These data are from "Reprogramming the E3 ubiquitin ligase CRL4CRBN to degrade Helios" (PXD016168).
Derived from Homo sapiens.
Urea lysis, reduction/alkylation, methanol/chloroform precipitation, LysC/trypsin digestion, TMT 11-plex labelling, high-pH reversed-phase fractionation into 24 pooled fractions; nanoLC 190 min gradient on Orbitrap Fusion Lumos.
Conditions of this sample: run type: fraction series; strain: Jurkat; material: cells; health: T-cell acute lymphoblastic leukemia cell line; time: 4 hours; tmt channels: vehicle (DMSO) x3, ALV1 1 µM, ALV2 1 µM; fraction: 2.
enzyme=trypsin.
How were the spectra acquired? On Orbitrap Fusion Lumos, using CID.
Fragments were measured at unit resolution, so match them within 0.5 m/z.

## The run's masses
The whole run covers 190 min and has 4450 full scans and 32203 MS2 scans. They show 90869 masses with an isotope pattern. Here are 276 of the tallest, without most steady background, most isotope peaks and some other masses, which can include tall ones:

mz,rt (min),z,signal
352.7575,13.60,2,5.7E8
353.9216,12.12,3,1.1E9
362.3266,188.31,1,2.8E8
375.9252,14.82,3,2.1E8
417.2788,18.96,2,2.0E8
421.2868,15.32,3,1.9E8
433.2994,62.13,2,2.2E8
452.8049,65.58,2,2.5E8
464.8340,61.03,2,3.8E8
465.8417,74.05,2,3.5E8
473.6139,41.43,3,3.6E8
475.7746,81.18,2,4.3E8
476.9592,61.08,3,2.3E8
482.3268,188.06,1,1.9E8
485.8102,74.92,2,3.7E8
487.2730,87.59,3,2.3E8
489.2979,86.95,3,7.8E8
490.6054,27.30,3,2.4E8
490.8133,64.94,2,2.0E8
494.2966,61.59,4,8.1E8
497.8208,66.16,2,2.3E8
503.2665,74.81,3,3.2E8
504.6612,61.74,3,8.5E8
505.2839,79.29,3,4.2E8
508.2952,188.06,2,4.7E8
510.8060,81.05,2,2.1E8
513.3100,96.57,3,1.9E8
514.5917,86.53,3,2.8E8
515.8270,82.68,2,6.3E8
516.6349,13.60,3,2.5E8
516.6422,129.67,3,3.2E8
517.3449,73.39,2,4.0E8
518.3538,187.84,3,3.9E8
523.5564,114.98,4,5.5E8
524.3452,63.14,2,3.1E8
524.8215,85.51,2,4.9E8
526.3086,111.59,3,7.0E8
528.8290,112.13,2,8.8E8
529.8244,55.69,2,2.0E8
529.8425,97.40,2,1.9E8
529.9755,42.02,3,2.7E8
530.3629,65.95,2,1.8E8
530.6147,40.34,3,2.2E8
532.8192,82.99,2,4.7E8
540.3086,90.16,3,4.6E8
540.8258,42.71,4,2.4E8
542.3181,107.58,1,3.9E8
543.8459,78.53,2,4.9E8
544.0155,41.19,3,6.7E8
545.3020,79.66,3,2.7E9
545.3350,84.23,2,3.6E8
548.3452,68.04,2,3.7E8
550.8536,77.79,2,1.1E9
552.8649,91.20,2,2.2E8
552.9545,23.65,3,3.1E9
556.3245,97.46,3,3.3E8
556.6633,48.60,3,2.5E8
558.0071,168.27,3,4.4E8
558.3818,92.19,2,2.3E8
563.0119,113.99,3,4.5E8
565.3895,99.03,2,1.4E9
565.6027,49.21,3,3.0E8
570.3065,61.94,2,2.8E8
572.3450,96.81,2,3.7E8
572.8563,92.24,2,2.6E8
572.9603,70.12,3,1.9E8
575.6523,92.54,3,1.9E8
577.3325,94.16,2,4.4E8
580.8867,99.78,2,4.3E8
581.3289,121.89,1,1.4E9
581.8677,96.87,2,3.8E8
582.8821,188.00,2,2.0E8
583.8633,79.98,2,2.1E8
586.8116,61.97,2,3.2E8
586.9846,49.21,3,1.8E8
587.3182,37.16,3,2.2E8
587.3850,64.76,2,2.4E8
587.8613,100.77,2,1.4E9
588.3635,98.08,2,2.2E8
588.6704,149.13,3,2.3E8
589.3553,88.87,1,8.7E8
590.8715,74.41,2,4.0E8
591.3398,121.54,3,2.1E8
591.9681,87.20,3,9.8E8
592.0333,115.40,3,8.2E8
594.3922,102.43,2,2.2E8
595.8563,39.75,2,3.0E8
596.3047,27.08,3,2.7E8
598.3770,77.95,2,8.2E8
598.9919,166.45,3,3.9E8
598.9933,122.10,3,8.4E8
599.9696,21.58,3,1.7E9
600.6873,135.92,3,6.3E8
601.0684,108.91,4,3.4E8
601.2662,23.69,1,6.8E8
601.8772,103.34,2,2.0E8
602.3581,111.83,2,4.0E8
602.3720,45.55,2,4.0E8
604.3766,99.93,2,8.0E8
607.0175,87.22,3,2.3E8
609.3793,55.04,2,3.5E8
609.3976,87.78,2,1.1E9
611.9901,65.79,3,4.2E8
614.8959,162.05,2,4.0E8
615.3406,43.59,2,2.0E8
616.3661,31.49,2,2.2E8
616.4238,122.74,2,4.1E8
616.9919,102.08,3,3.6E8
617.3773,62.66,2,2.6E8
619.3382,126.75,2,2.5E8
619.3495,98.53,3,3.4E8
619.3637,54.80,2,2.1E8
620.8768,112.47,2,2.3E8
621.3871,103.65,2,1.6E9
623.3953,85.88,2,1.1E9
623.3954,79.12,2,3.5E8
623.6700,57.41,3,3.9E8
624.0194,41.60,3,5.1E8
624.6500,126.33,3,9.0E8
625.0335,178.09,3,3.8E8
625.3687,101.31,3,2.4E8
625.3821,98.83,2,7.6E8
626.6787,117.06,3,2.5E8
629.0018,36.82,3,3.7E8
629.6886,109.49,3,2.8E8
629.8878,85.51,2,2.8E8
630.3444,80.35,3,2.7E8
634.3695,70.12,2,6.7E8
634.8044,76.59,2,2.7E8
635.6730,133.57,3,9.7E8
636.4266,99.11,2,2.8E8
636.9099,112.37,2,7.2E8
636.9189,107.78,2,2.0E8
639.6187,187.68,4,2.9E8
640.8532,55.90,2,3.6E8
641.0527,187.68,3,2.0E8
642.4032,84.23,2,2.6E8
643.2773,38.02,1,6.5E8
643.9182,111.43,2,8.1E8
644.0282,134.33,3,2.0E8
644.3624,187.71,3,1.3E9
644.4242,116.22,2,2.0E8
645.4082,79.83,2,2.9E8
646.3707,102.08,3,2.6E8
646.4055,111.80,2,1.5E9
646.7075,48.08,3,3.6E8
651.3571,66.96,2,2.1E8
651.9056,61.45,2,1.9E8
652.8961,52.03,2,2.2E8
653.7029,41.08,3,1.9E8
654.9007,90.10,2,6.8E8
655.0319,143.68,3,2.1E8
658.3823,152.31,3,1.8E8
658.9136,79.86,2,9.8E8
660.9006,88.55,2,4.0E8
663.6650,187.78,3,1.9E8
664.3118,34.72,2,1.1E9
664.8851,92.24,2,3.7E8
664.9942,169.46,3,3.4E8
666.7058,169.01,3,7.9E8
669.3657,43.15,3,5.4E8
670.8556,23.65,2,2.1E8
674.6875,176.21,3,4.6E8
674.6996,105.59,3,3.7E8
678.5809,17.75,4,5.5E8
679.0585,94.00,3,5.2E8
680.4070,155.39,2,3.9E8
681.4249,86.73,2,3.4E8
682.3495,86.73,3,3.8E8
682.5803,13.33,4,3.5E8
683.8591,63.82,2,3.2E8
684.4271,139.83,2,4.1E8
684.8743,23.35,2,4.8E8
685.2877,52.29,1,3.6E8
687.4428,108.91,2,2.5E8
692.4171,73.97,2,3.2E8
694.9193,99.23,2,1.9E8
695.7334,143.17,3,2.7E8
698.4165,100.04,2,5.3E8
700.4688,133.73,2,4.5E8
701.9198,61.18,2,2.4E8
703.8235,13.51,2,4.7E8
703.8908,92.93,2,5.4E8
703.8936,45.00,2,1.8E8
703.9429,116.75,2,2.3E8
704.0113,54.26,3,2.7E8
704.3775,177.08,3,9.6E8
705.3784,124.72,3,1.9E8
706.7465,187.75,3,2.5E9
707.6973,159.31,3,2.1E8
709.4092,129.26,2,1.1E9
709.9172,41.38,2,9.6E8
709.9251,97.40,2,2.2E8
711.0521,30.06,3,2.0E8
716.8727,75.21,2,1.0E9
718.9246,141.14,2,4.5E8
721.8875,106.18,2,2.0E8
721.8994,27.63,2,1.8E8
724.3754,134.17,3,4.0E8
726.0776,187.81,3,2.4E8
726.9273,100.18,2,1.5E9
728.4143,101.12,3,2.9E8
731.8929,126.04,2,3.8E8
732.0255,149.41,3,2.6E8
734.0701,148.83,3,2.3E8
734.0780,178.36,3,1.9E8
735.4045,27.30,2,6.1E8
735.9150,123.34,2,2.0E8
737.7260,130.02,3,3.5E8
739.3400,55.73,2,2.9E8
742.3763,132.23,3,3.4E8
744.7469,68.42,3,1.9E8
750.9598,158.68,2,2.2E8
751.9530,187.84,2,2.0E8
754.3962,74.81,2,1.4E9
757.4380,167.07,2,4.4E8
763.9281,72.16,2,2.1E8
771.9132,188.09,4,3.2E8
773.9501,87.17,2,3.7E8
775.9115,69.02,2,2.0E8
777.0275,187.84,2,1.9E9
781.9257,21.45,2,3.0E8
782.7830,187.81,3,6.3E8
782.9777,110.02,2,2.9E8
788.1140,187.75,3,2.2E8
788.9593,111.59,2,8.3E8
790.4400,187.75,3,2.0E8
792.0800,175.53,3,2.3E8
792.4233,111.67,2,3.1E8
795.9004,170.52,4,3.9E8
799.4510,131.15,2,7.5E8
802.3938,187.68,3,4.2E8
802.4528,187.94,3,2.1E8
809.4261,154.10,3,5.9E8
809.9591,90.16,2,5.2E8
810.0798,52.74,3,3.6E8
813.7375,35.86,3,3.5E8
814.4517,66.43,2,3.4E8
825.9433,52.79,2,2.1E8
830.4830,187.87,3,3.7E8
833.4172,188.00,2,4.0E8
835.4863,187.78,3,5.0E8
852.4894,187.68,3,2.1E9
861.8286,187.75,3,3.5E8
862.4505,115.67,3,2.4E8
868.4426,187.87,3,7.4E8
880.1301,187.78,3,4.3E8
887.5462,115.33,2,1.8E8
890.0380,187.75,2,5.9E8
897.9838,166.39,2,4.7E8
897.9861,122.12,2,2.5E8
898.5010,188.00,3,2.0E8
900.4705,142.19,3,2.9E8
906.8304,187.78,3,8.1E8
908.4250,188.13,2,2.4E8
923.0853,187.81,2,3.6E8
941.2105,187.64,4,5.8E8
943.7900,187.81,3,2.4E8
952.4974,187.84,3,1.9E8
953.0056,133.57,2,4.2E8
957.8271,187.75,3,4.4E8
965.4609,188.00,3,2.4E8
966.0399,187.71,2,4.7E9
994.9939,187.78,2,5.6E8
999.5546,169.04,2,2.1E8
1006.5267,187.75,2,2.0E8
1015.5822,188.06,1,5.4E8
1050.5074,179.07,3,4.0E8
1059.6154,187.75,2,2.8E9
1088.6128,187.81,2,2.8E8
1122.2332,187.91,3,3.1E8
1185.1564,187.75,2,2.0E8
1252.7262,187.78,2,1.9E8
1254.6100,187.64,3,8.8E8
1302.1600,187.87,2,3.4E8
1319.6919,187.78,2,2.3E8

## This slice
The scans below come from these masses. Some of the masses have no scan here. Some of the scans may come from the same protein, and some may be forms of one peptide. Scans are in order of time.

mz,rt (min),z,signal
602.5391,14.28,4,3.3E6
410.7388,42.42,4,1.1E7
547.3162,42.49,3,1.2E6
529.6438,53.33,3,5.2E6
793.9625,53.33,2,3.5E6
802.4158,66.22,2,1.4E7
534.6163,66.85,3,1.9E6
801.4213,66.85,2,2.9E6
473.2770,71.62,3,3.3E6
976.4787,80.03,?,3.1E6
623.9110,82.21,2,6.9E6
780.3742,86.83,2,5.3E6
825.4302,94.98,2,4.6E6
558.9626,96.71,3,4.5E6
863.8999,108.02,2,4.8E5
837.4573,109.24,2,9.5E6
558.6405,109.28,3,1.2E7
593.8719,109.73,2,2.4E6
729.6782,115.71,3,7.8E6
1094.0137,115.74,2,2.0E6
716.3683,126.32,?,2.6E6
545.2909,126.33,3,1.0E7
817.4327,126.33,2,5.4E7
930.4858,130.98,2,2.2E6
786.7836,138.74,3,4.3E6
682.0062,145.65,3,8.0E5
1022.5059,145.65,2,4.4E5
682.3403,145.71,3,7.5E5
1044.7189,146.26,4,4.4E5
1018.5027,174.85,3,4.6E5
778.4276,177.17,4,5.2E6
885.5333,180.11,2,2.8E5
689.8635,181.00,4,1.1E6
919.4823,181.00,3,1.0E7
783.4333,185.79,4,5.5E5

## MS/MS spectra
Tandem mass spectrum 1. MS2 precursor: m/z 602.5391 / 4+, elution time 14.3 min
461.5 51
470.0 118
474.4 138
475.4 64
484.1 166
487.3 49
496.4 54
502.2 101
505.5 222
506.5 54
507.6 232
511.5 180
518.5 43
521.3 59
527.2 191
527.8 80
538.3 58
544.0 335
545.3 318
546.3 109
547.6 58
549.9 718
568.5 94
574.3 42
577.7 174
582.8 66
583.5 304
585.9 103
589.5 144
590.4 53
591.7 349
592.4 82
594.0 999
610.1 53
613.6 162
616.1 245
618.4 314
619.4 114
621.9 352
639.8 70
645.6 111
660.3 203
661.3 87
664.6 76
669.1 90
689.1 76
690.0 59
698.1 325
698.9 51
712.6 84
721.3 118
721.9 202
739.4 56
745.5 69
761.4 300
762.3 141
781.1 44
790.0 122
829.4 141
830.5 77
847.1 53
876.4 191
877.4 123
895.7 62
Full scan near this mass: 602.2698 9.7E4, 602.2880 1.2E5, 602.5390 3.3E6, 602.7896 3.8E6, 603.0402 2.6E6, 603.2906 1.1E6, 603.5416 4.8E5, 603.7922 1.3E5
Best match: (tmt)-TSSLPNHSEPDHDTDAGLER, 99%
Protein: Protein virilizer homolog (VIRMA, Q69YN4)
Fragment annotation:
b13^3: 549.9
b15^3: 621.9
b9^2: 591.7
b11^2: 698.1
y5: 545.3
b4: 618.4
b14^3: 583.5
y7: 761.4
y6: 660.3
y8: 876.4
y11^2: 613.6
b6: 829.4
y7 iso1: 762.3
y4: 474.4
y8 iso1: 877.4
y14^2: 790.0
y13^2: 721.3
b4 iso1: 619.4
y5 iso1: 546.3
y6 iso1: 661.3
b6 iso1: 830.5
b3-18: 487.3

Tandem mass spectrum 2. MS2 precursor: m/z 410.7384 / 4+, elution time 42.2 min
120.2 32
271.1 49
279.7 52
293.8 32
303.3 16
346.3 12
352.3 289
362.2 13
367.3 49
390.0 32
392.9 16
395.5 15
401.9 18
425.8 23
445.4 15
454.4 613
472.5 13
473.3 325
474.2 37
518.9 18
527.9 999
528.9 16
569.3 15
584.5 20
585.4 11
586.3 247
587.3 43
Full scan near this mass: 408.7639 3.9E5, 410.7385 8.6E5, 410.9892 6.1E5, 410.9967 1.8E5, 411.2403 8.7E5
Best match: (tmt)-DQIFGSHLHK(tmt), 90%
Protein: Rho GTPase-activating protein 15 (ARHGAP15, Q53QZ3)
Fragment annotation:
y7^2: 527.9
y6^2: 454.4
b2: 473.3
y7^3: 352.3
b3: 586.3
b3 iso1: 587.3
b2 iso1: 474.2
imm F: 120.2
y8^3: 390.0
y5^2: 425.8

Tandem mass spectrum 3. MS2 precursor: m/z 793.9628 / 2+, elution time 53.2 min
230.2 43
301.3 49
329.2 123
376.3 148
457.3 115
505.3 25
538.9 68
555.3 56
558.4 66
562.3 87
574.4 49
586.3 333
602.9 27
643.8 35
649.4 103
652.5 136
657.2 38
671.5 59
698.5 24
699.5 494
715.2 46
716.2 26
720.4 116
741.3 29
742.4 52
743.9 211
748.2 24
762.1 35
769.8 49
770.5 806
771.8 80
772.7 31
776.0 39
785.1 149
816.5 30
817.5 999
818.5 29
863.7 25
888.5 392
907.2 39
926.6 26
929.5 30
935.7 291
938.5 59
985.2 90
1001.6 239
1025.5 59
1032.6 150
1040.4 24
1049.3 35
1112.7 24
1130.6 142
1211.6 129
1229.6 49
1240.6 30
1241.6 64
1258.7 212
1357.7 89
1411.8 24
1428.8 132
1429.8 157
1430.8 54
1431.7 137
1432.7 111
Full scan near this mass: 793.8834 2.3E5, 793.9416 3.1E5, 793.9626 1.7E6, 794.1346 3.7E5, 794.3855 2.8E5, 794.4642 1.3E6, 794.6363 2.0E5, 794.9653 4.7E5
Best match: (tmt)-VQELAPASGEK(tmt), 99%
Protein: Genetic suppressor element 1 (GSE1, Q14687)
Fragment annotation:
y6: 817.5
b5: 770.5
b4: 699.5
y7: 888.5
b3: 586.3
y8: 1001.6
y10: 1258.7
precursor-18^2: 785.1
y1: 376.3
y9: 1130.6
b10: 1211.6
b1: 329.2
y5: 720.4
b2: 457.3
y4: 649.4
y3: 562.3
a3: 558.4
y10-17: 1241.6
a4: 671.5
b7: 938.5
b8: 1025.5
a5: 742.4
a1: 301.3
y10-18: 1240.6
y6 iso1: 818.5
y2: 505.3
y9-18: 1112.7

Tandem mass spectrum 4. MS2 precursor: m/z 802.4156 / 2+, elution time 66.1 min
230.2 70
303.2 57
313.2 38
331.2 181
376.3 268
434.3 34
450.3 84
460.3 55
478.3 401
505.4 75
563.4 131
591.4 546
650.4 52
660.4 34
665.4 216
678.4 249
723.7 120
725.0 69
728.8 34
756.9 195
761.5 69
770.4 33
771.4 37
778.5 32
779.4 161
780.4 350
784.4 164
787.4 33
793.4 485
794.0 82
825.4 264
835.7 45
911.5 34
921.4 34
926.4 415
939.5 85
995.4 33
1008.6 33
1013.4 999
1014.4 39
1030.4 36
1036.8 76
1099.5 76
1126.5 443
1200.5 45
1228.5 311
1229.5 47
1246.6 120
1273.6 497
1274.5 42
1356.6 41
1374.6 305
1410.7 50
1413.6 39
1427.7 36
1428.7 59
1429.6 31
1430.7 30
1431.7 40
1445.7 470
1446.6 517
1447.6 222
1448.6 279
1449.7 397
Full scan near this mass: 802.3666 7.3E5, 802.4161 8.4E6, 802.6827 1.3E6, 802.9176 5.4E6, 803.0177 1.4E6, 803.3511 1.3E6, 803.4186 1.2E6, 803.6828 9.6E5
Best match: (tmt)-TFLSTC(cam)C(cam)EK(tmt), 99%
Protein: Proto-oncogene vav (VAV1, P15498)
Fragment annotation:
y6: 1013.4
b3: 591.4
y8: 1273.6
precursor-18^2: 793.4
y7: 1126.5
y5: 926.4
b2: 478.3
b8: 1228.5
y1: 376.3
y4: 825.4
b4: 678.4
y3: 665.4
b1: 331.2
b5: 779.4
a3: 563.4
b6: 939.5
a2: 450.3
b7: 1099.5
y2: 505.4
b5-18: 761.5
a1: 303.2
b2-18: 460.3
a4: 650.4
b8 iso1: 1229.5
a8: 1200.5
y8 iso1: 1274.5
y6 iso1: 1014.4
b4-18: 660.4
b6-18: 921.4
a6: 911.5
y6-18: 995.4

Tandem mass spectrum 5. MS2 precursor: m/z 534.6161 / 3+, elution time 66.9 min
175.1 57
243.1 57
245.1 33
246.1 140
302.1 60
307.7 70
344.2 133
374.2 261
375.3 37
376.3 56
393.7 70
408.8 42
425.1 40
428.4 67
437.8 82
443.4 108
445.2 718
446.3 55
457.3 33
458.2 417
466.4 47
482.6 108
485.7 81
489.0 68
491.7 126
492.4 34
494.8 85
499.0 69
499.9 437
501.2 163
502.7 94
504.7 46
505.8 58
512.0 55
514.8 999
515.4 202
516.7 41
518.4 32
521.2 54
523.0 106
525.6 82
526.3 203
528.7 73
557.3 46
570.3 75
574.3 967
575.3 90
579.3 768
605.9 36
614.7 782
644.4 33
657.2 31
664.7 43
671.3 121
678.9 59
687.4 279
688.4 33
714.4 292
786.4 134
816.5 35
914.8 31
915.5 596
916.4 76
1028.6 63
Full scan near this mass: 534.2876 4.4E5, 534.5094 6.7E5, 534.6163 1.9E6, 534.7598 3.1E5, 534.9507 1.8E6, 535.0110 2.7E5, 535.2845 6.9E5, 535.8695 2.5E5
Best match: (tmt)-AEALGDELEAQAR, 99%
Protein: Coiled-coil domain-containing protein 88B (CCDC88B, A6NC98)
Fragment annotation:
b8^2: 514.8
y5: 574.3
b10^2: 614.7
b9^2: 579.3
y4: 445.2
b7: 915.5
b7^2: 458.2
b12^2: 714.4
y6: 687.4
y3: 374.2
b3: 501.2
y2: 246.1
b6: 786.4
y6^2: 344.2
b5: 671.3
y5 iso1: 575.3
y9^2: 494.8
y9-18^2: 485.7
b7 iso1: 916.4
b9-18^2: 570.3
b6^2: 393.7
b8: 1028.6
b11^2: 678.9
b8-18^2: 505.8
y1: 175.1
y4 iso1: 446.3
y8^2: 466.4
y5-17: 557.3
y7^2: 408.8
y3 iso1: 375.3
y7: 816.5
y6 iso1: 688.4

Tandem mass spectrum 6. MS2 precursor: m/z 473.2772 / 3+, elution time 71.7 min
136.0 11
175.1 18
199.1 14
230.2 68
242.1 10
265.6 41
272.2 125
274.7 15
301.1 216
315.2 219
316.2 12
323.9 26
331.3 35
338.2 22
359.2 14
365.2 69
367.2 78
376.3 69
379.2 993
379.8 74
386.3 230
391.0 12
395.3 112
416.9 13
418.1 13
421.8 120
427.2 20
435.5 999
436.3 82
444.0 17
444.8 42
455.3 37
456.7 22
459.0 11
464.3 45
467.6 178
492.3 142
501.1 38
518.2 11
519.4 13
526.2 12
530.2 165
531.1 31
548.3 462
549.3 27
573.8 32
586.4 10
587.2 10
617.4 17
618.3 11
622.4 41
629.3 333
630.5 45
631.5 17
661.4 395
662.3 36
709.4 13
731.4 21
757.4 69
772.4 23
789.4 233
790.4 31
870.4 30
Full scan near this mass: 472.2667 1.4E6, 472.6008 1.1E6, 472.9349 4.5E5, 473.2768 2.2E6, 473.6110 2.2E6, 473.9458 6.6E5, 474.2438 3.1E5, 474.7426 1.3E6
Best match: (tmt)-HYVQLLYPR, 99%
Protein: BEN domain-containing protein 3 (BEND3, Q5T5X7)
Fragment annotation:
b5^2: 435.5
b4^2: 379.2
y4: 548.3
y5: 661.4
b3: 629.3
y6: 789.4
y6-18^2: 386.3
b3^2: 315.2
precursor-18^3: 467.6
b2: 530.2
b6^2: 492.3
y2: 272.2
y6^2: 395.3
b1: 367.2
b4: 757.4
b3 iso1: 630.5
y7^2: 444.8
b8^2: 622.4
y5 iso1: 662.3
y5^2: 331.3
b7^2: 573.8
b2 iso1: 531.1
y6 iso1: 790.4
b5: 870.4
y4 iso1: 549.3
y6-17: 772.4

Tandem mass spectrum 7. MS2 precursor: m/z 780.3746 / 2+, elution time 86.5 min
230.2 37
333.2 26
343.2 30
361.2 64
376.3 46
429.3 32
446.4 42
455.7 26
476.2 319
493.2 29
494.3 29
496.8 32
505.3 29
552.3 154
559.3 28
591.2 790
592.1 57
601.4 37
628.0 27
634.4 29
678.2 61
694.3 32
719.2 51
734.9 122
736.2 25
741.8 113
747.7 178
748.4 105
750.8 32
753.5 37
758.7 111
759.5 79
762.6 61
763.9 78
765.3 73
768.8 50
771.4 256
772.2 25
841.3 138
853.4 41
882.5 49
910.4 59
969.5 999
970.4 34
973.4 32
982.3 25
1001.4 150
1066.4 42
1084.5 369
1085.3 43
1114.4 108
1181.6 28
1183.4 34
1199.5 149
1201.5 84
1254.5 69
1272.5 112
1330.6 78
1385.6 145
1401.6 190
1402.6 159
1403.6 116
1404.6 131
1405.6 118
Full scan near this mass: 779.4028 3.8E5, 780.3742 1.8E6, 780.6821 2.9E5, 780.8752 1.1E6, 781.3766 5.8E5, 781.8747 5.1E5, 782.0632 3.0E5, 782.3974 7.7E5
Best match: (tmt)-MDDSYC(cam)LSALR, 99%
Protein: Genetic suppressor element 1 (GSE1, Q14687)
Fragment annotation:
y8: 969.5
b3: 591.2
y9: 1084.5
b2: 476.2
precursor-18^2: 771.4
b6: 1001.4
y10: 1199.5
b10: 1385.6
b5: 841.3
b9: 1272.5
b7: 1114.4
b8: 1201.5
b9-18: 1254.5
b1: 361.2
b4: 678.2
b3 iso1: 592.1
y7: 882.5
y9 iso1: 1085.3
y4: 446.4
b8-18: 1183.4
y8 iso1: 970.4
a6: 973.4
y5: 559.3
y10-18: 1181.6
a1: 333.2

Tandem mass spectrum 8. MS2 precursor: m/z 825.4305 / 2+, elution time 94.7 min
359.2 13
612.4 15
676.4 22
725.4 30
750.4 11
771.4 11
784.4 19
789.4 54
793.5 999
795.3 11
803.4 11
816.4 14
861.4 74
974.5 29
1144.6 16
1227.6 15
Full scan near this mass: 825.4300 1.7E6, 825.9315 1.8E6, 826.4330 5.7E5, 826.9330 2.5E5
Best match: (tmt)-EM(ox)GIIPSWGGTTR, 90%
Protein: Ethylmalonyl-CoA decarboxylase (ECHDC1, Q9NTX5)
Fragment annotation:
y8: 861.4
b5: 789.4
y9: 974.5
b4: 676.4
b5-18: 771.4

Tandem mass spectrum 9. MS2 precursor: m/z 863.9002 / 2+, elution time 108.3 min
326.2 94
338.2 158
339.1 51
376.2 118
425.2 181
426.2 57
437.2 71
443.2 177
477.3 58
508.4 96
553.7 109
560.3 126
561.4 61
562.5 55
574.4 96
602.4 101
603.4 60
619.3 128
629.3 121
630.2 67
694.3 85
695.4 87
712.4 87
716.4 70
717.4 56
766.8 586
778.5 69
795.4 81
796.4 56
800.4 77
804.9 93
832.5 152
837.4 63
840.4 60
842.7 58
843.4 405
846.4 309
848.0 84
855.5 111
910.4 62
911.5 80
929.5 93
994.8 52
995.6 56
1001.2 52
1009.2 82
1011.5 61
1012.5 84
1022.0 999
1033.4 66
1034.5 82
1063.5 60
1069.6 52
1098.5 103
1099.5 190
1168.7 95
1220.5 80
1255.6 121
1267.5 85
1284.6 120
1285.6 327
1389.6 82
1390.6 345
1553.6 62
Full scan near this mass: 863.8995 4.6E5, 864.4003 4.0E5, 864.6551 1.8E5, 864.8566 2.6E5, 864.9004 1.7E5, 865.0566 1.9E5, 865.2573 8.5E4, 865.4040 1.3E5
Best match: (ac)-AETVWSTDTGEAVYR, 99%
Protein: Tectonic-like complex member MKS1 (MKS1, Q9NXB0)
Fragment annotation:
b4-18: 425.2
b4: 443.2
y2: 338.2
y5-18: 619.3
b5: 629.3
y11: 1284.6
y10: 1098.5
y4: 508.4
b3-18: 326.2
y11-17: 1267.5
y6: 694.3
b13: 1389.6
y7: 795.4
b7-17: 800.4
y3: 437.2
b6: 716.4
y7-17: 778.5
b9: 1033.4
y8: 910.4
y9: 1011.5

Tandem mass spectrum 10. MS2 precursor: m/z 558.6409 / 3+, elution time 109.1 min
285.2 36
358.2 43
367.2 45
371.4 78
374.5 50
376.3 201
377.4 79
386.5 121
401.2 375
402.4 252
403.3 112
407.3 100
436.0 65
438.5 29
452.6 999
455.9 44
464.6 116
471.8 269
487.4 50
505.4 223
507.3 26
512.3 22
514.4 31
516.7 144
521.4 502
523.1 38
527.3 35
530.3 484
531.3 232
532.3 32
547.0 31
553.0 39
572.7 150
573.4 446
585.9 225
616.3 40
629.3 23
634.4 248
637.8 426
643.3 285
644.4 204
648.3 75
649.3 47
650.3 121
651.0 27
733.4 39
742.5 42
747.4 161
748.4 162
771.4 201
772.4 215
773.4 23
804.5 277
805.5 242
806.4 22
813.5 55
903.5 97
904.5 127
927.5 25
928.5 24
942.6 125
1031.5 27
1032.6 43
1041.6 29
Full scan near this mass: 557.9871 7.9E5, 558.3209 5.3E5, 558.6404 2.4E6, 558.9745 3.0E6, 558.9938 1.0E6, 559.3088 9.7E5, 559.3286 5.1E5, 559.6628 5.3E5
Best match: (tmt)-FAEAVGVQLEPER, 99%
Protein: Rho GTPase-activating protein 30 (ARHGAP30, Q7Z6I6)
Fragment annotation:
b7^2: 452.6
y4: 530.3
b10^2: 637.8
y3: 401.2
y5: 643.3
b6: 804.5
y6: 771.4
b5: 747.4
b9^2: 572.7
b8^2: 516.7
y6^2: 386.5
y8^2: 464.6
b7: 903.5
b4: 648.3
b8: 1031.5
b8-18^2: 507.3
y8: 927.5
y4-18: 512.3

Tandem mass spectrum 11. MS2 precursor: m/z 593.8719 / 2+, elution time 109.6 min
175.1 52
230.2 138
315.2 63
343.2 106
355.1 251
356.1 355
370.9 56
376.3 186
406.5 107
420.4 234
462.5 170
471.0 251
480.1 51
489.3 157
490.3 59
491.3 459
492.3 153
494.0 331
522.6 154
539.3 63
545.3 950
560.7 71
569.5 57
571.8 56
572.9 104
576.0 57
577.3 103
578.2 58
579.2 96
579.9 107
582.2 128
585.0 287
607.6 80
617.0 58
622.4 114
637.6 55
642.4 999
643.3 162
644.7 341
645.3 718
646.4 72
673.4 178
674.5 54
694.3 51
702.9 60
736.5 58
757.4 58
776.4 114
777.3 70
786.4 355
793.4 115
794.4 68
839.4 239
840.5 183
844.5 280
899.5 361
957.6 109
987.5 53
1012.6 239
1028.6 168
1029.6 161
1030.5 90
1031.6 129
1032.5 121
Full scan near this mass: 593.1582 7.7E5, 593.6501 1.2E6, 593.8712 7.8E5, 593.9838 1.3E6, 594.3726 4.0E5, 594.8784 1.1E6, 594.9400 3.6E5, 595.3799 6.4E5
Best match: (tmt)-LSDGALLLR, 99%
Protein: Coiled-coil domain-containing protein 88B (CCDC88B, A6NC98)
Fragment annotation:
y6: 642.4
b3: 545.3
b7: 899.5
b6: 786.4
precursor-18^2: 585.0
y8: 844.5
b8: 1012.6
b5: 673.4
y6 iso1: 643.3
b1: 343.2
a1: 315.2
y7: 757.4
b5 iso1: 674.5
y1: 175.1

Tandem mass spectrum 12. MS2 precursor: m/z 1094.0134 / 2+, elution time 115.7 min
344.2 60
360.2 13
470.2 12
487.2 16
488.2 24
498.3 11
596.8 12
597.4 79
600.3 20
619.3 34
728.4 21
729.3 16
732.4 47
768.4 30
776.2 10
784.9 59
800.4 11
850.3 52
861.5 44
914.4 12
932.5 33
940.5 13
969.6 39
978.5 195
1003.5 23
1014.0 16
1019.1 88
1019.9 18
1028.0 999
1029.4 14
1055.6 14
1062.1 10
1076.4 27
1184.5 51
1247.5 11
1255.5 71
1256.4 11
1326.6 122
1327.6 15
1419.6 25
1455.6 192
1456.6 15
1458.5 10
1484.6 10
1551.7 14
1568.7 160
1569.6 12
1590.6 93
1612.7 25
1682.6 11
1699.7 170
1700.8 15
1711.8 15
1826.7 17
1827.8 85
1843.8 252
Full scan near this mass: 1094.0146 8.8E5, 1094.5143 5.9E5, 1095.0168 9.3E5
Best match: (tmt)-NPGVGNGDDEAAELMQQVN, 99%
Protein: Microtubule-associated protein RP/EB family member 1 (MAPRE1, Q15691)
Fragment annotation:
b18^2: 1028.0
y18: 1843.8
b13: 1455.6
b15: 1699.7
b14: 1568.7
b12: 1326.6
y15: 1590.6
b16: 1827.8
b4: 597.4
b11: 1255.5
b1: 344.2
b10: 1184.5
y6: 732.4
y7: 861.5
y5: 619.3
y8: 932.5
b6: 768.4
y13: 1419.6
y4: 488.2
y9: 1003.5
b15 iso1: 1700.8
b13 iso1: 1456.6
b12 iso1: 1327.6
b14-17: 1551.7
y3: 360.2
b14 iso1: 1569.6
b11 iso1: 1256.4

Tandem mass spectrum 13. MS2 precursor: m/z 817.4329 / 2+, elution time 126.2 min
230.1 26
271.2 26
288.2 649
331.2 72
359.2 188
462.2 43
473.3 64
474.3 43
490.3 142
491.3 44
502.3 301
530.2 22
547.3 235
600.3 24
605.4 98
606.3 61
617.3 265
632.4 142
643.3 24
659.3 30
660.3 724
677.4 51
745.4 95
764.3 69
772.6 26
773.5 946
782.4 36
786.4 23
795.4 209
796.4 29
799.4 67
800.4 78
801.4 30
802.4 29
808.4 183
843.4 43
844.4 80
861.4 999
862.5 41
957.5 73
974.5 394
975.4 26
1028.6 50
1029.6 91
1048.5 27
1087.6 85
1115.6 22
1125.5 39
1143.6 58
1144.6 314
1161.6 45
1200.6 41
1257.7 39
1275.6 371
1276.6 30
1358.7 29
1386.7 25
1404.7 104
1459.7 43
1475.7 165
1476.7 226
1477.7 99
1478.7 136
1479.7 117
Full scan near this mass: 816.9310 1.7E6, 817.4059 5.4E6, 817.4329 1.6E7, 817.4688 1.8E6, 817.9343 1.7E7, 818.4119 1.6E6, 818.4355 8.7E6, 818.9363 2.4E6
Against scan 8, this peptide measures about 16.00 Da lighter. The peaks in common include that scan's y8 and y9. Shifted by that mass: that scan's b4 to 660.3, b5 to 773.5.
Best match: (tmt)-EMGIIPSWGGTTR, 99%
Protein: Ethylmalonyl-CoA decarboxylase (ECHDC1, Q9NTX5)
Fragment annotation:
y8: 861.4
b5: 773.5
b4: 660.3
y9: 974.5
y12: 1275.6
y11: 1144.6
b3: 547.3
b1: 359.2
precursor-18^2: 808.4
b2: 490.3
a4: 632.4
a5: 745.4
y10: 1087.6
y8-17: 844.4
a1: 331.2
y7: 764.3
b8: 1143.6
y6: 677.4
y5: 491.3
a2: 462.2
y8-18: 843.4
b12: 1459.7
y8 iso1: 862.5
b9: 1200.6
b8-18: 1125.5
y6-18: 659.3
y12 iso1: 1276.6
b11: 1358.7
y9 iso1: 975.4
b3-17: 530.2
a8: 1115.6

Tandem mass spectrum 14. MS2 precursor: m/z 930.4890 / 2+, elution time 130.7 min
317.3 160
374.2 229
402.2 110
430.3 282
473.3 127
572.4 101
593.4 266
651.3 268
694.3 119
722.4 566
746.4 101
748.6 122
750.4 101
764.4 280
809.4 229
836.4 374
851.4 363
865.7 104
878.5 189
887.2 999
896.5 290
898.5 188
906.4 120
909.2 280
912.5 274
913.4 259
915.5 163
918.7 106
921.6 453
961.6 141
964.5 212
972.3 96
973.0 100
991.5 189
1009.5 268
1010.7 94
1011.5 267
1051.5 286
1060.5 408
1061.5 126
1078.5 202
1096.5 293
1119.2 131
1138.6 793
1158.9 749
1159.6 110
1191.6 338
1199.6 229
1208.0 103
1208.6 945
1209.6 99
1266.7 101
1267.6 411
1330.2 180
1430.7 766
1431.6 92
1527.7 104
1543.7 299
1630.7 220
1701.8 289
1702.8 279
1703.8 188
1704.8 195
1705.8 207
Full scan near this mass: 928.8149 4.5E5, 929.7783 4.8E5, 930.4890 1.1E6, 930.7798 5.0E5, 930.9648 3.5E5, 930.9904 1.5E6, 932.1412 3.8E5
Best match: (tmt)-SIYESSLSIGNFASR, 99%
Protein: BEN domain-containing protein 3 (BEND3, Q5T5X7)
Fragment annotation:
y11: 1138.6
y13: 1430.7
b4: 722.4
precursor-18^2: 921.6
y12: 1267.6
y8: 851.4
b9-18: 1191.6
y14: 1543.7
b8: 1096.5
b6: 896.5
y10: 1051.5
b2: 430.3
y7: 764.4
b7: 1009.5
y6: 651.3
b3: 593.4
b5: 809.4
y9: 964.5
b8-18: 1078.5
b6-18: 878.5
b7-18: 991.5
b1: 317.3
a4: 694.3
a2: 402.2
b12: 1527.7
b10: 1266.7
y7-18: 746.4
y13 iso1: 1431.6

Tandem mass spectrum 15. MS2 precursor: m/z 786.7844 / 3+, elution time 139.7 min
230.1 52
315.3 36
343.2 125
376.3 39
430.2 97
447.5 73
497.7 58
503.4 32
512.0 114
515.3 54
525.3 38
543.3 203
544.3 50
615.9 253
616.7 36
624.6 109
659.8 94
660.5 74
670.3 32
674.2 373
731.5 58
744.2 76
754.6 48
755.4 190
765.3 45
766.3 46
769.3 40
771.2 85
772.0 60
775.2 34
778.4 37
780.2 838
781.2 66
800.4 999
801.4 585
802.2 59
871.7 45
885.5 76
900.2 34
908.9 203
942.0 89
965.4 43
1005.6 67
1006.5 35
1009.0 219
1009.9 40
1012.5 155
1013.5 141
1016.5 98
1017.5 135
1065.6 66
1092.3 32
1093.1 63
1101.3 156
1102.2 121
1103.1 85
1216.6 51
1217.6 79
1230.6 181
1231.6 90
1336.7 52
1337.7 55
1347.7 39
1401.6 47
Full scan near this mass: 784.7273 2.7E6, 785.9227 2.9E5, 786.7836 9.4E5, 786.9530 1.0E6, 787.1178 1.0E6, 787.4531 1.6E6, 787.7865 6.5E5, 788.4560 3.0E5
Best match: (tmt)-LSLPPREPQVPDPLLSSQR, 99%
Protein: Rho GTPase-activating protein 30 (ARHGAP30, Q7Z6I6)
Fragment annotation:
y7: 800.4
b12^2: 780.2
y7 iso1: 801.4
b10^2: 674.2
y18^2: 1009.0
b3: 543.3
y16^2: 908.9
b9-17: 1230.6
y9: 1012.5
b1: 343.2
b7^2: 512.0
b9^2: 624.6
b2: 430.2
y12-18^2: 659.8
b9-17 iso1: 1231.6
b15^2: 942.0
b12-18^2 or b12-17^2: 771.2
b7-17: 1005.6
y9-18^2: 497.7
a3: 515.3
y12: 1336.7
b3 iso1: 544.3
b3-18: 525.3
a1: 315.3
b7-17 iso1: 1006.5

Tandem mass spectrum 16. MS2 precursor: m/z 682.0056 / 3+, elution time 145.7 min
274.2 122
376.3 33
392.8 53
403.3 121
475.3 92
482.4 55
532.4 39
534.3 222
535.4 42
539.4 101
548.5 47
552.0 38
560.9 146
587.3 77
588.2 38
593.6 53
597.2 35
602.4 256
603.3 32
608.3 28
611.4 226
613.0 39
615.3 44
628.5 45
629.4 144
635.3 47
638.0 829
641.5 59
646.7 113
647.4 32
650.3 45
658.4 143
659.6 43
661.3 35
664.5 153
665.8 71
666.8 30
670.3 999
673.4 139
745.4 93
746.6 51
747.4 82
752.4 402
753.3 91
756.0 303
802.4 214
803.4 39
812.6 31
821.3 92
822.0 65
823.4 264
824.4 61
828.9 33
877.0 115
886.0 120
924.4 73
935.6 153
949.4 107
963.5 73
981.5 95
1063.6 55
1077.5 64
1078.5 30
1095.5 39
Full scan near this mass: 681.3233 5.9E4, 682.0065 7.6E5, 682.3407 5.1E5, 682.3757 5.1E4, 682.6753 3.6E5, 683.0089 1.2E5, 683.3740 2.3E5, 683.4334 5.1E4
Best match: (tmt)-DIEASGFNGTAAFMEVR, 99%
Protein: Rho GTPase-activating protein 30 (ARHGAP30, Q7Z6I6)
Fragment annotation:
b11-18^2: 638.0
y6: 752.4
b13^2: 756.0
y7: 823.4
b10-18^2: 602.4
b10^2: 611.4
y4: 534.3
b6: 802.4
b16^2: 935.6
b9^2: 560.9
b4: 658.4
b12-18^2: 673.4
y2: 274.2
y3: 403.3
b15^2: 886.0
b15-18^2: 877.0
b11^2: 646.7
b7: 949.4
y10-18^2: 539.4
y9: 981.5
b5: 745.4
b7^2: 475.3
b14^2: 821.3
y6 iso1: 753.3
b3: 587.3
y9-18: 963.5
y8: 924.4
y10-18: 1077.5
y7 iso1: 824.4
b8: 1063.6
b5 iso1: 746.6
y10^2: 548.5
y12^2: 650.3
y4 iso1: 535.4
b6 iso1: 803.4
y10: 1095.5
b8^2: 532.4
b3 iso1: 588.2

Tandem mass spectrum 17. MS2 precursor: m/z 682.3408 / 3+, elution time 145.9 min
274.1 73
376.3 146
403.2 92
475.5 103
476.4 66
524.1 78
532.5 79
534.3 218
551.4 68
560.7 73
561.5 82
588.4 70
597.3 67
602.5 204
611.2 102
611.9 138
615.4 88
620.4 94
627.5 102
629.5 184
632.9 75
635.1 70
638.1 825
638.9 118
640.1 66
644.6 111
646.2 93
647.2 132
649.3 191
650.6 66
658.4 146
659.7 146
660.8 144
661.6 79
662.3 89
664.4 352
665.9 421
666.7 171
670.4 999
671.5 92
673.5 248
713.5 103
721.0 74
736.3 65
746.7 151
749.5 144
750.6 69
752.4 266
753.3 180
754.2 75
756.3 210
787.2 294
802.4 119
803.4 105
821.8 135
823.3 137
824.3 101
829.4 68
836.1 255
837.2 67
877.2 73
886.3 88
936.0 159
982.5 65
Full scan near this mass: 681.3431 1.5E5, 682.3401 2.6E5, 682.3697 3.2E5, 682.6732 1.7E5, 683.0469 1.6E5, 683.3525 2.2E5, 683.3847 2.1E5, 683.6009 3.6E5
Best match: (tmt)-DIEASGFNGTAAFMEVR as its M+1 isotope, 65% / (tmt)-DIEASGFN(deam)GTAAFMEVR, 20%
The extra dalton could be deamidation or an isotope peak.
Protein: Rho GTPase-activating protein 30 (ARHGAP30, Q7Z6I6)
Fragment annotation (first sequence):
b11-18^2: 638.1
y5-17: 664.4
y6: 752.4
b12-18^2: 673.5
y4: 534.3
b13^2: 756.3
b10-18^2: 602.5
b4: 658.4
y7: 823.3
b11^2: 647.2
b6: 802.4
b10^2: 611.2
y3: 403.2
b15^2: 886.3
b8^2: 532.5
b9^2: 560.7
y2: 274.1

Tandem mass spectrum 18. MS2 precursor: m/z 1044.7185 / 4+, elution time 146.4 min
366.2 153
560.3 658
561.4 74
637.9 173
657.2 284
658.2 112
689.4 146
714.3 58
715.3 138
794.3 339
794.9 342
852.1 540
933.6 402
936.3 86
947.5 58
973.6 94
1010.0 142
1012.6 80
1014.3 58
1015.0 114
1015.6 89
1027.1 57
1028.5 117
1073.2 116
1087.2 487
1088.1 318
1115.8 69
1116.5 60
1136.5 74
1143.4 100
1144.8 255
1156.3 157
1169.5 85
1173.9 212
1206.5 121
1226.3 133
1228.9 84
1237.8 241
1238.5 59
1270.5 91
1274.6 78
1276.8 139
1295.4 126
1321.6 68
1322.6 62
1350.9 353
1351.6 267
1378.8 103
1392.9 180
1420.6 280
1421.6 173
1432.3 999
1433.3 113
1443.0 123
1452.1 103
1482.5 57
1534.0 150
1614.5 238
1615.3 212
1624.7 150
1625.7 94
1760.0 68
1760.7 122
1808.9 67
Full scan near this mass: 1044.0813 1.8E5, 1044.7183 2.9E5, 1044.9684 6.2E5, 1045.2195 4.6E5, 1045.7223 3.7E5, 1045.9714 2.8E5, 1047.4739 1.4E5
Best match: LSEALAEDGSYNAVGFTYGSDYYDPSEPTEEEEPSK(tmt), 90%
Protein: Splicing factor, suppressor of white-apricot homolog (SFSWAP, Q12872)
Fragment annotation:
y3: 560.3
y13^2: 852.1
y14^2: 933.6
y12^2: 794.3
b14: 1420.6
y18^2: 1144.8
b23^2: 1237.8
y9^2: 637.9
b14 iso1: 1421.6
b22^2: 1156.3
b16: 1624.7
y4: 689.4
y20^2: 1276.8
y19^2: 1226.3
b24^2: 1295.4
y15^2: 1015.0
b27^2: 1452.1
y22^2: 1378.8
b19^2 or b10: 973.6
b16 iso1: 1625.7
y9: 1274.6
b11: 1136.5
y3 iso1: 561.4
y17^2: 1115.8
b13: 1321.6
b33^2: 1808.9
b13 iso1: 1322.6
y6: 947.5
b7: 714.3

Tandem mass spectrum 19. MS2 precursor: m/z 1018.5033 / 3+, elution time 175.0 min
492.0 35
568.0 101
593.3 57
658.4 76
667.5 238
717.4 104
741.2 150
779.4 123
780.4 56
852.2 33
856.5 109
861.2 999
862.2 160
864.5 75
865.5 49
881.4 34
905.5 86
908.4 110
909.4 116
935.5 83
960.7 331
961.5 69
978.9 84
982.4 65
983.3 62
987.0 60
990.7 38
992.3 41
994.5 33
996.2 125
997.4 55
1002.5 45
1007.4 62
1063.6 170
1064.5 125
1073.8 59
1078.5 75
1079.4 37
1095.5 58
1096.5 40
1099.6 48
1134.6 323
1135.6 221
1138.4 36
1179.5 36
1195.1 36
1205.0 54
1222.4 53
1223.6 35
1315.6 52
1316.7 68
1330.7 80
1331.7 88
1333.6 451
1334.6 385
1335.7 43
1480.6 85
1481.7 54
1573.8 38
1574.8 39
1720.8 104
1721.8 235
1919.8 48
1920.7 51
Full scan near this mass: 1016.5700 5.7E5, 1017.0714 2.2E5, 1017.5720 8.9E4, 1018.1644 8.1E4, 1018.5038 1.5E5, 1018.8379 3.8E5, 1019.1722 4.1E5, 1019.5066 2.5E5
Best match: (tmt)-TSGELFAQAPVDQFPGTAVESVTDS(fo)SR, 35% / (tmt)-TSGELFAQAPVDQFPGTAVESVTDSS(fo)R, 35% / (tmt)-TSGELFAQAPVDQFPGTAVESVT(fo)DSSR, 10%
The site of the modification is ambiguous.
Protein: Adaptin ear-binding coat-associated protein 2 (NECAP2, Q9NVZ3)
Fragment annotation (first sequence):
b14^2: 861.2
y13: 1333.6
y13 iso1: 1334.6
y18^2: 960.7
b9: 1134.6
y13^2: 667.5
b9 iso1: 1135.6
b8: 1063.6
y14^2: 741.2
y19^2: 996.2
b8 iso1: 1064.5
y7: 779.4
b15^2: 909.4
y8: 908.4
b5: 717.4
b14: 1720.8
b9^2: 568.0
y14: 1480.6
b7: 935.5
b11: 1330.7
y13-18^2: 658.4
b6: 864.5
y10: 1078.5
y9: 1007.4
y19-18^2: 987.0
y21^2: 1095.5
y5: 593.3
y7 iso1: 780.4
y14 iso1: 1481.7
y13-18: 1315.6
y18 iso1: 1920.7
b6 iso1: 865.5
y18: 1919.8
b13 iso1: 1574.8
b13: 1573.8
y10 iso1: 1079.4
y11: 1179.5

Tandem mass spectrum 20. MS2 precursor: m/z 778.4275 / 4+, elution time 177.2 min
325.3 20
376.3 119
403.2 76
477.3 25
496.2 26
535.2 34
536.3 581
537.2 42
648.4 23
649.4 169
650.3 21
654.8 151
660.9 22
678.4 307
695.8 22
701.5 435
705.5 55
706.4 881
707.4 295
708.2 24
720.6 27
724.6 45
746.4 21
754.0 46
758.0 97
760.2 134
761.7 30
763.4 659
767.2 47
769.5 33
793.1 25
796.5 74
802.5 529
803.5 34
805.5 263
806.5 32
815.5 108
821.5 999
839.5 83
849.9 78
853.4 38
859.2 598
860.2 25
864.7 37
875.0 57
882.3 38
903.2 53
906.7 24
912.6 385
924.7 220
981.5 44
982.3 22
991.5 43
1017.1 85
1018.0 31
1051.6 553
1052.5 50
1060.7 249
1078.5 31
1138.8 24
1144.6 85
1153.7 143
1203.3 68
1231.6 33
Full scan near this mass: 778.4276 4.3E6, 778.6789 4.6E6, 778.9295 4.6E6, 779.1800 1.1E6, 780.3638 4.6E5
Best match: (tmt)-ITHSDVAPTHILYAVNASWVGLC(cam)K(tmt), 99%
Protein: Polynucleotide 5'-hydroxyl-kinase NOL9 (NOL9, Q5SY16)
Fragment annotation:
b21^3: 821.5
y4: 706.4
b22^3: 859.2
y2: 536.3
b18-18^2: 1051.6
b20^3: 802.5
b11^2: 701.5
b17^3: 678.4
y4 iso1: 707.4
y5: 805.5
b18^2: 1060.7
b15^2: 924.7
y3: 649.4
b16^3: 654.8
b19^2: 1153.7
y1: 376.3
y20^3 or b21-18^3: 815.5
b12^2: 758.0
b17^2: 1017.1
b19-18^2: 1144.6
b13^2: 839.5
y5^2: 403.2
b20^2: 1203.3
b14^2: 875.0
b16^2: 981.5
y6: 991.5
y2 iso1: 537.2
b21^2: 1231.6
y5 iso1: 806.5
y7: 1078.5
b7^2: 477.3
y3^2: 325.3

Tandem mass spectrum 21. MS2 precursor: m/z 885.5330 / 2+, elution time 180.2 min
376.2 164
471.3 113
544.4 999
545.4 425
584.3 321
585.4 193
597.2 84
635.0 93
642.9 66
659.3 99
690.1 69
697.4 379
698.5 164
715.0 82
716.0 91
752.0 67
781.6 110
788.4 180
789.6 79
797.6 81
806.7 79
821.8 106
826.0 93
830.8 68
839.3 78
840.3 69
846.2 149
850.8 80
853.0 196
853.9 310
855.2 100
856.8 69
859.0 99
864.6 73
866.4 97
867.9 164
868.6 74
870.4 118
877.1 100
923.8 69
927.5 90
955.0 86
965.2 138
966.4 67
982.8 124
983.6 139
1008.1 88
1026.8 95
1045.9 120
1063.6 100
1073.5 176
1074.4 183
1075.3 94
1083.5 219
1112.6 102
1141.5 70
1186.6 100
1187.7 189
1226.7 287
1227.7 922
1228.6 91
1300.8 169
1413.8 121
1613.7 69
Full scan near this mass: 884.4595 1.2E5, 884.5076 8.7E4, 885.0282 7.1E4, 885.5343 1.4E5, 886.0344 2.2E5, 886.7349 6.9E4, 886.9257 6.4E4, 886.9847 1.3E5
Best match: (tmt)-QIILWVEDPAK(tmt), 99%
Protein: Probable ATP-dependent RNA helicase DDX59 (DDX59, Q5T1V6)
Fragment annotation:
y3: 544.4
y3 iso1: 545.4
b4: 697.4
b3: 584.3
b8: 1226.7
y5: 788.4
y7: 1073.5
y1: 376.2
b4 iso1: 698.5
b2: 471.3
y8: 1186.6
y4: 659.3
b5-17: 866.4
y5 iso1: 789.6

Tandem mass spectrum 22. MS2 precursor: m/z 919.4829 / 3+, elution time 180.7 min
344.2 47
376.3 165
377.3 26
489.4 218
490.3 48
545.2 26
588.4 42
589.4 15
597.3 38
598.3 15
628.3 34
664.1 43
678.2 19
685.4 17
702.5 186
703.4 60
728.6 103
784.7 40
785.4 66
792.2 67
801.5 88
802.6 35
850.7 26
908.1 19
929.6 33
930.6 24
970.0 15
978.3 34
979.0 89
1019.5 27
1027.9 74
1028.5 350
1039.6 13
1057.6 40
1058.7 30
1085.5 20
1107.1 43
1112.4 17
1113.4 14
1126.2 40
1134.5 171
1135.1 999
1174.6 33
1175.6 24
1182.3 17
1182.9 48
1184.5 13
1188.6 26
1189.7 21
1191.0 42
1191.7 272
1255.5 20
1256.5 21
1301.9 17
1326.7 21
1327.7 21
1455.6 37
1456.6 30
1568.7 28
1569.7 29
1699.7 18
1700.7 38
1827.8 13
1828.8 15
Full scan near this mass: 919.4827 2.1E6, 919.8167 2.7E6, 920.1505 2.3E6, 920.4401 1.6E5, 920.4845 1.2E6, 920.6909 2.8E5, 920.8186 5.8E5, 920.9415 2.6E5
Relative to scan 12, the neutral mass is about 569.41 Da heavier. Recurring here: that scan's b4, b10, b11, b12, b13, b14, b16 and b18^2. Moved by the same mass: scan 12's y3 to 929.6 (y6 here), y4 to 1057.6 (y7 here), y5 to 1188.6 (y8 here).
Best match: (tmt)-NPGVGNGDDEAAELMQQVNVLK(tmt), 99%
Protein: Microtubule-associated protein RP/EB family member 1 (MAPRE1, Q15691)
Fragment annotation:
y2: 489.4
y4: 702.5
b20^2: 1134.5
y1: 376.3
b13^2: 728.6
y5: 801.5
b18^2: 1027.9
y4 iso1: 703.4
y2 iso1: 490.3
b1: 344.2
b21^2: 1191.0
y3: 588.4
y7: 1057.6
b4: 597.3
b13: 1455.6
y5 iso1: 802.6
b11^2: 628.3
b17^2: 978.3
y6: 929.6
y7 iso1: 1058.7
b13 iso1: 1456.6
b14 iso1: 1569.7
b14: 1568.7
y1 iso1: 377.3
y8: 1188.6
y6 iso1: 930.6
y8 iso1: 1189.7
b12 iso1: 1327.7
b12: 1326.7
b11: 1255.5
b16 iso1: 1828.8
y3 iso1: 589.4
b4 iso1: 598.3
b10: 1184.5
b16: 1827.8

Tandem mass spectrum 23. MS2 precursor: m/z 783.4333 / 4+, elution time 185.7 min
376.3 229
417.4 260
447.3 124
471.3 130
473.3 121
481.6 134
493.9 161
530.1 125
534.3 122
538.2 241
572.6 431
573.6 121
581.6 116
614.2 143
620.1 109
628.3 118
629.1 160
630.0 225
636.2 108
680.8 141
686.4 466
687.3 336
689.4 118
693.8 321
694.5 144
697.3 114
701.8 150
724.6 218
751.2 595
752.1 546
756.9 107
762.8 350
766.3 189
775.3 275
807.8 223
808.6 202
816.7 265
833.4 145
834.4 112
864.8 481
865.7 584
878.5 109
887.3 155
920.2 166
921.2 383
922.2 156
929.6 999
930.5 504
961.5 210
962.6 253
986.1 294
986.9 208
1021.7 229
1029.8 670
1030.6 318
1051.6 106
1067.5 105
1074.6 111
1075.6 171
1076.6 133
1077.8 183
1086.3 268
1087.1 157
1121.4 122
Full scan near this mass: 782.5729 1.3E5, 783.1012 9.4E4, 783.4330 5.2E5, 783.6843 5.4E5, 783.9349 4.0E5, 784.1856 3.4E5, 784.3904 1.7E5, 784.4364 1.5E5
Best match: (tmt)-QITNFQLSIENLDQSLAHYGRPK(tmt), 99%
Protein: Proto-oncogene vav (VAV1, P15498)
Fragment annotation:
y11^2: 751.2
y4 or b4: 686.4
y1: 376.3
b6: 961.5
y6^2: 493.9
b5: 833.4
b2: 471.3
y2: 473.3
b7: 1074.6

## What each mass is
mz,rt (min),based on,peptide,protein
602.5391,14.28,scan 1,(tmt)-TSSLPNHSEPDHDTDAGLER,VIRMA
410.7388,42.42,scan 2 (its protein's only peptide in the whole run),(tmt)-DQIFGSHLHK(tmt),ARHGAP15 (rests on one peptide)
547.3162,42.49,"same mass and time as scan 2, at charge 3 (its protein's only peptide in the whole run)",(tmt)-DQIFGSHLHK(tmt),ARHGAP15 (rests on one peptide)
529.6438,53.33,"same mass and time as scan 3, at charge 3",(tmt)-VQELAPASGEK(tmt),GSE1
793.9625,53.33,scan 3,(tmt)-VQELAPASGEK(tmt),GSE1
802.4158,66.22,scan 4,(tmt)-TFLSTC(cam)C(cam)EK(tmt),VAV1
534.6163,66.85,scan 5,(tmt)-AEALGDELEAQAR,CCDC88B
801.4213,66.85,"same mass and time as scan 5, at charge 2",(tmt)-AEALGDELEAQAR,CCDC88B
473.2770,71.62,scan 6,(tmt)-HYVQLLYPR,BEND3
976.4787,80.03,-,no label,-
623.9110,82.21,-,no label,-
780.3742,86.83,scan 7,(tmt)-MDDSYC(cam)LSALR,GSE1
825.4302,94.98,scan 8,(tmt)-EM(ox)GIIPSWGGTTR,ECHDC1
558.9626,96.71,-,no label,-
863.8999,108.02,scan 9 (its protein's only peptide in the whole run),(ac)-AETVWSTDTGEAVYR,MKS1 (rests on one peptide)
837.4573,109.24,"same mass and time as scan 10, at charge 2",(tmt)-FAEAVGVQLEPER,ARHGAP30
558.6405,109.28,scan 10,(tmt)-FAEAVGVQLEPER,ARHGAP30
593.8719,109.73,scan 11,(tmt)-LSDGALLLR,CCDC88B
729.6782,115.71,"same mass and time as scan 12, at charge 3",(tmt)-NPGVGNGDDEAAELMQQVN,MAPRE1
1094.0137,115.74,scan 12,(tmt)-NPGVGNGDDEAAELMQQVN,MAPRE1
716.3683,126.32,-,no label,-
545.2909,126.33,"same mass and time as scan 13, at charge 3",(tmt)-EMGIIPSWGGTTR,ECHDC1
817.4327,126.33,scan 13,(tmt)-EMGIIPSWGGTTR,ECHDC1
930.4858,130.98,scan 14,(tmt)-SIYESSLSIGNFASR,BEND3
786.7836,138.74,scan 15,(tmt)-LSLPPREPQVPDPLLSSQR,ARHGAP30
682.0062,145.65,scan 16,(tmt)-DIEASGFNGTAAFMEVR,ARHGAP30
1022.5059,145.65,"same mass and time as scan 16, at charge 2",(tmt)-DIEASGFNGTAAFMEVR,ARHGAP30
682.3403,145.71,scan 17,(tmt)-DIEASGFNGTAAFMEVR as its M+1 isotope (uncertain),ARHGAP30
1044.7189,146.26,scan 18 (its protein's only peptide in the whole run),LSEALAEDGSYNAVGFTYGSDYYDPSEPTEEEEPSK(tmt),SFSWAP (rests on one peptide)
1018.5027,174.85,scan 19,(tmt)-TSGELFAQAPVDQFPGTAVESVTDS(fo)SR (site uncertain),NECAP2
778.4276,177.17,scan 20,(tmt)-ITHSDVAPTHILYAVNASWVGLC(cam)K(tmt),NOL9
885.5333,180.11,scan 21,(tmt)-QIILWVEDPAK(tmt),DDX59
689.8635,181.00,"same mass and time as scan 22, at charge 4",(tmt)-NPGVGNGDDEAAELMQQVNVLK(tmt),MAPRE1
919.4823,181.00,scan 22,(tmt)-NPGVGNGDDEAAELMQQVNVLK(tmt),MAPRE1
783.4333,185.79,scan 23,(tmt)-QITNFQLSIENLDQSLAHYGRPK(tmt),VAV1

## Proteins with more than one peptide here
- Scans 3 and 7: 2 peptides of Genetic suppressor element 1 (GSE1, Q14687). These scans cover residues 267-277 and 963-973 of its 1217 residues.
- Scans 4 and 23: 2 peptides of Proto-oncogene vav (VAV1, P15498). These scans cover residues 77-85 and 382-404 of its 845 residues.
- Scans 5 and 11: 2 peptides of Coiled-coil domain-containing protein 88B (CCDC88B, A6NC98). These scans cover residues 56-64 and 741-753 of its 1476 residues.
- Scans 6 and 14: 2 peptides of BEN domain-containing protein 3 (BEND3, Q5T5X7). These scans cover residues 562-576 and 616-624 of its 828 residues.
- Scans 10, 15, 16 and 17: 3 peptides of Rho GTPase-activating protein 30 (ARHGAP30, Q7Z6I6). These scans cover residues 114-126, 182-198 and 1066-1084 of its 1101 residues.
- Scans 12 and 22: 2 peptides of Microtubule-associated protein RP/EB family member 1 (MAPRE1, Q15691). These scans cover residues 183-204 of its 268 residues.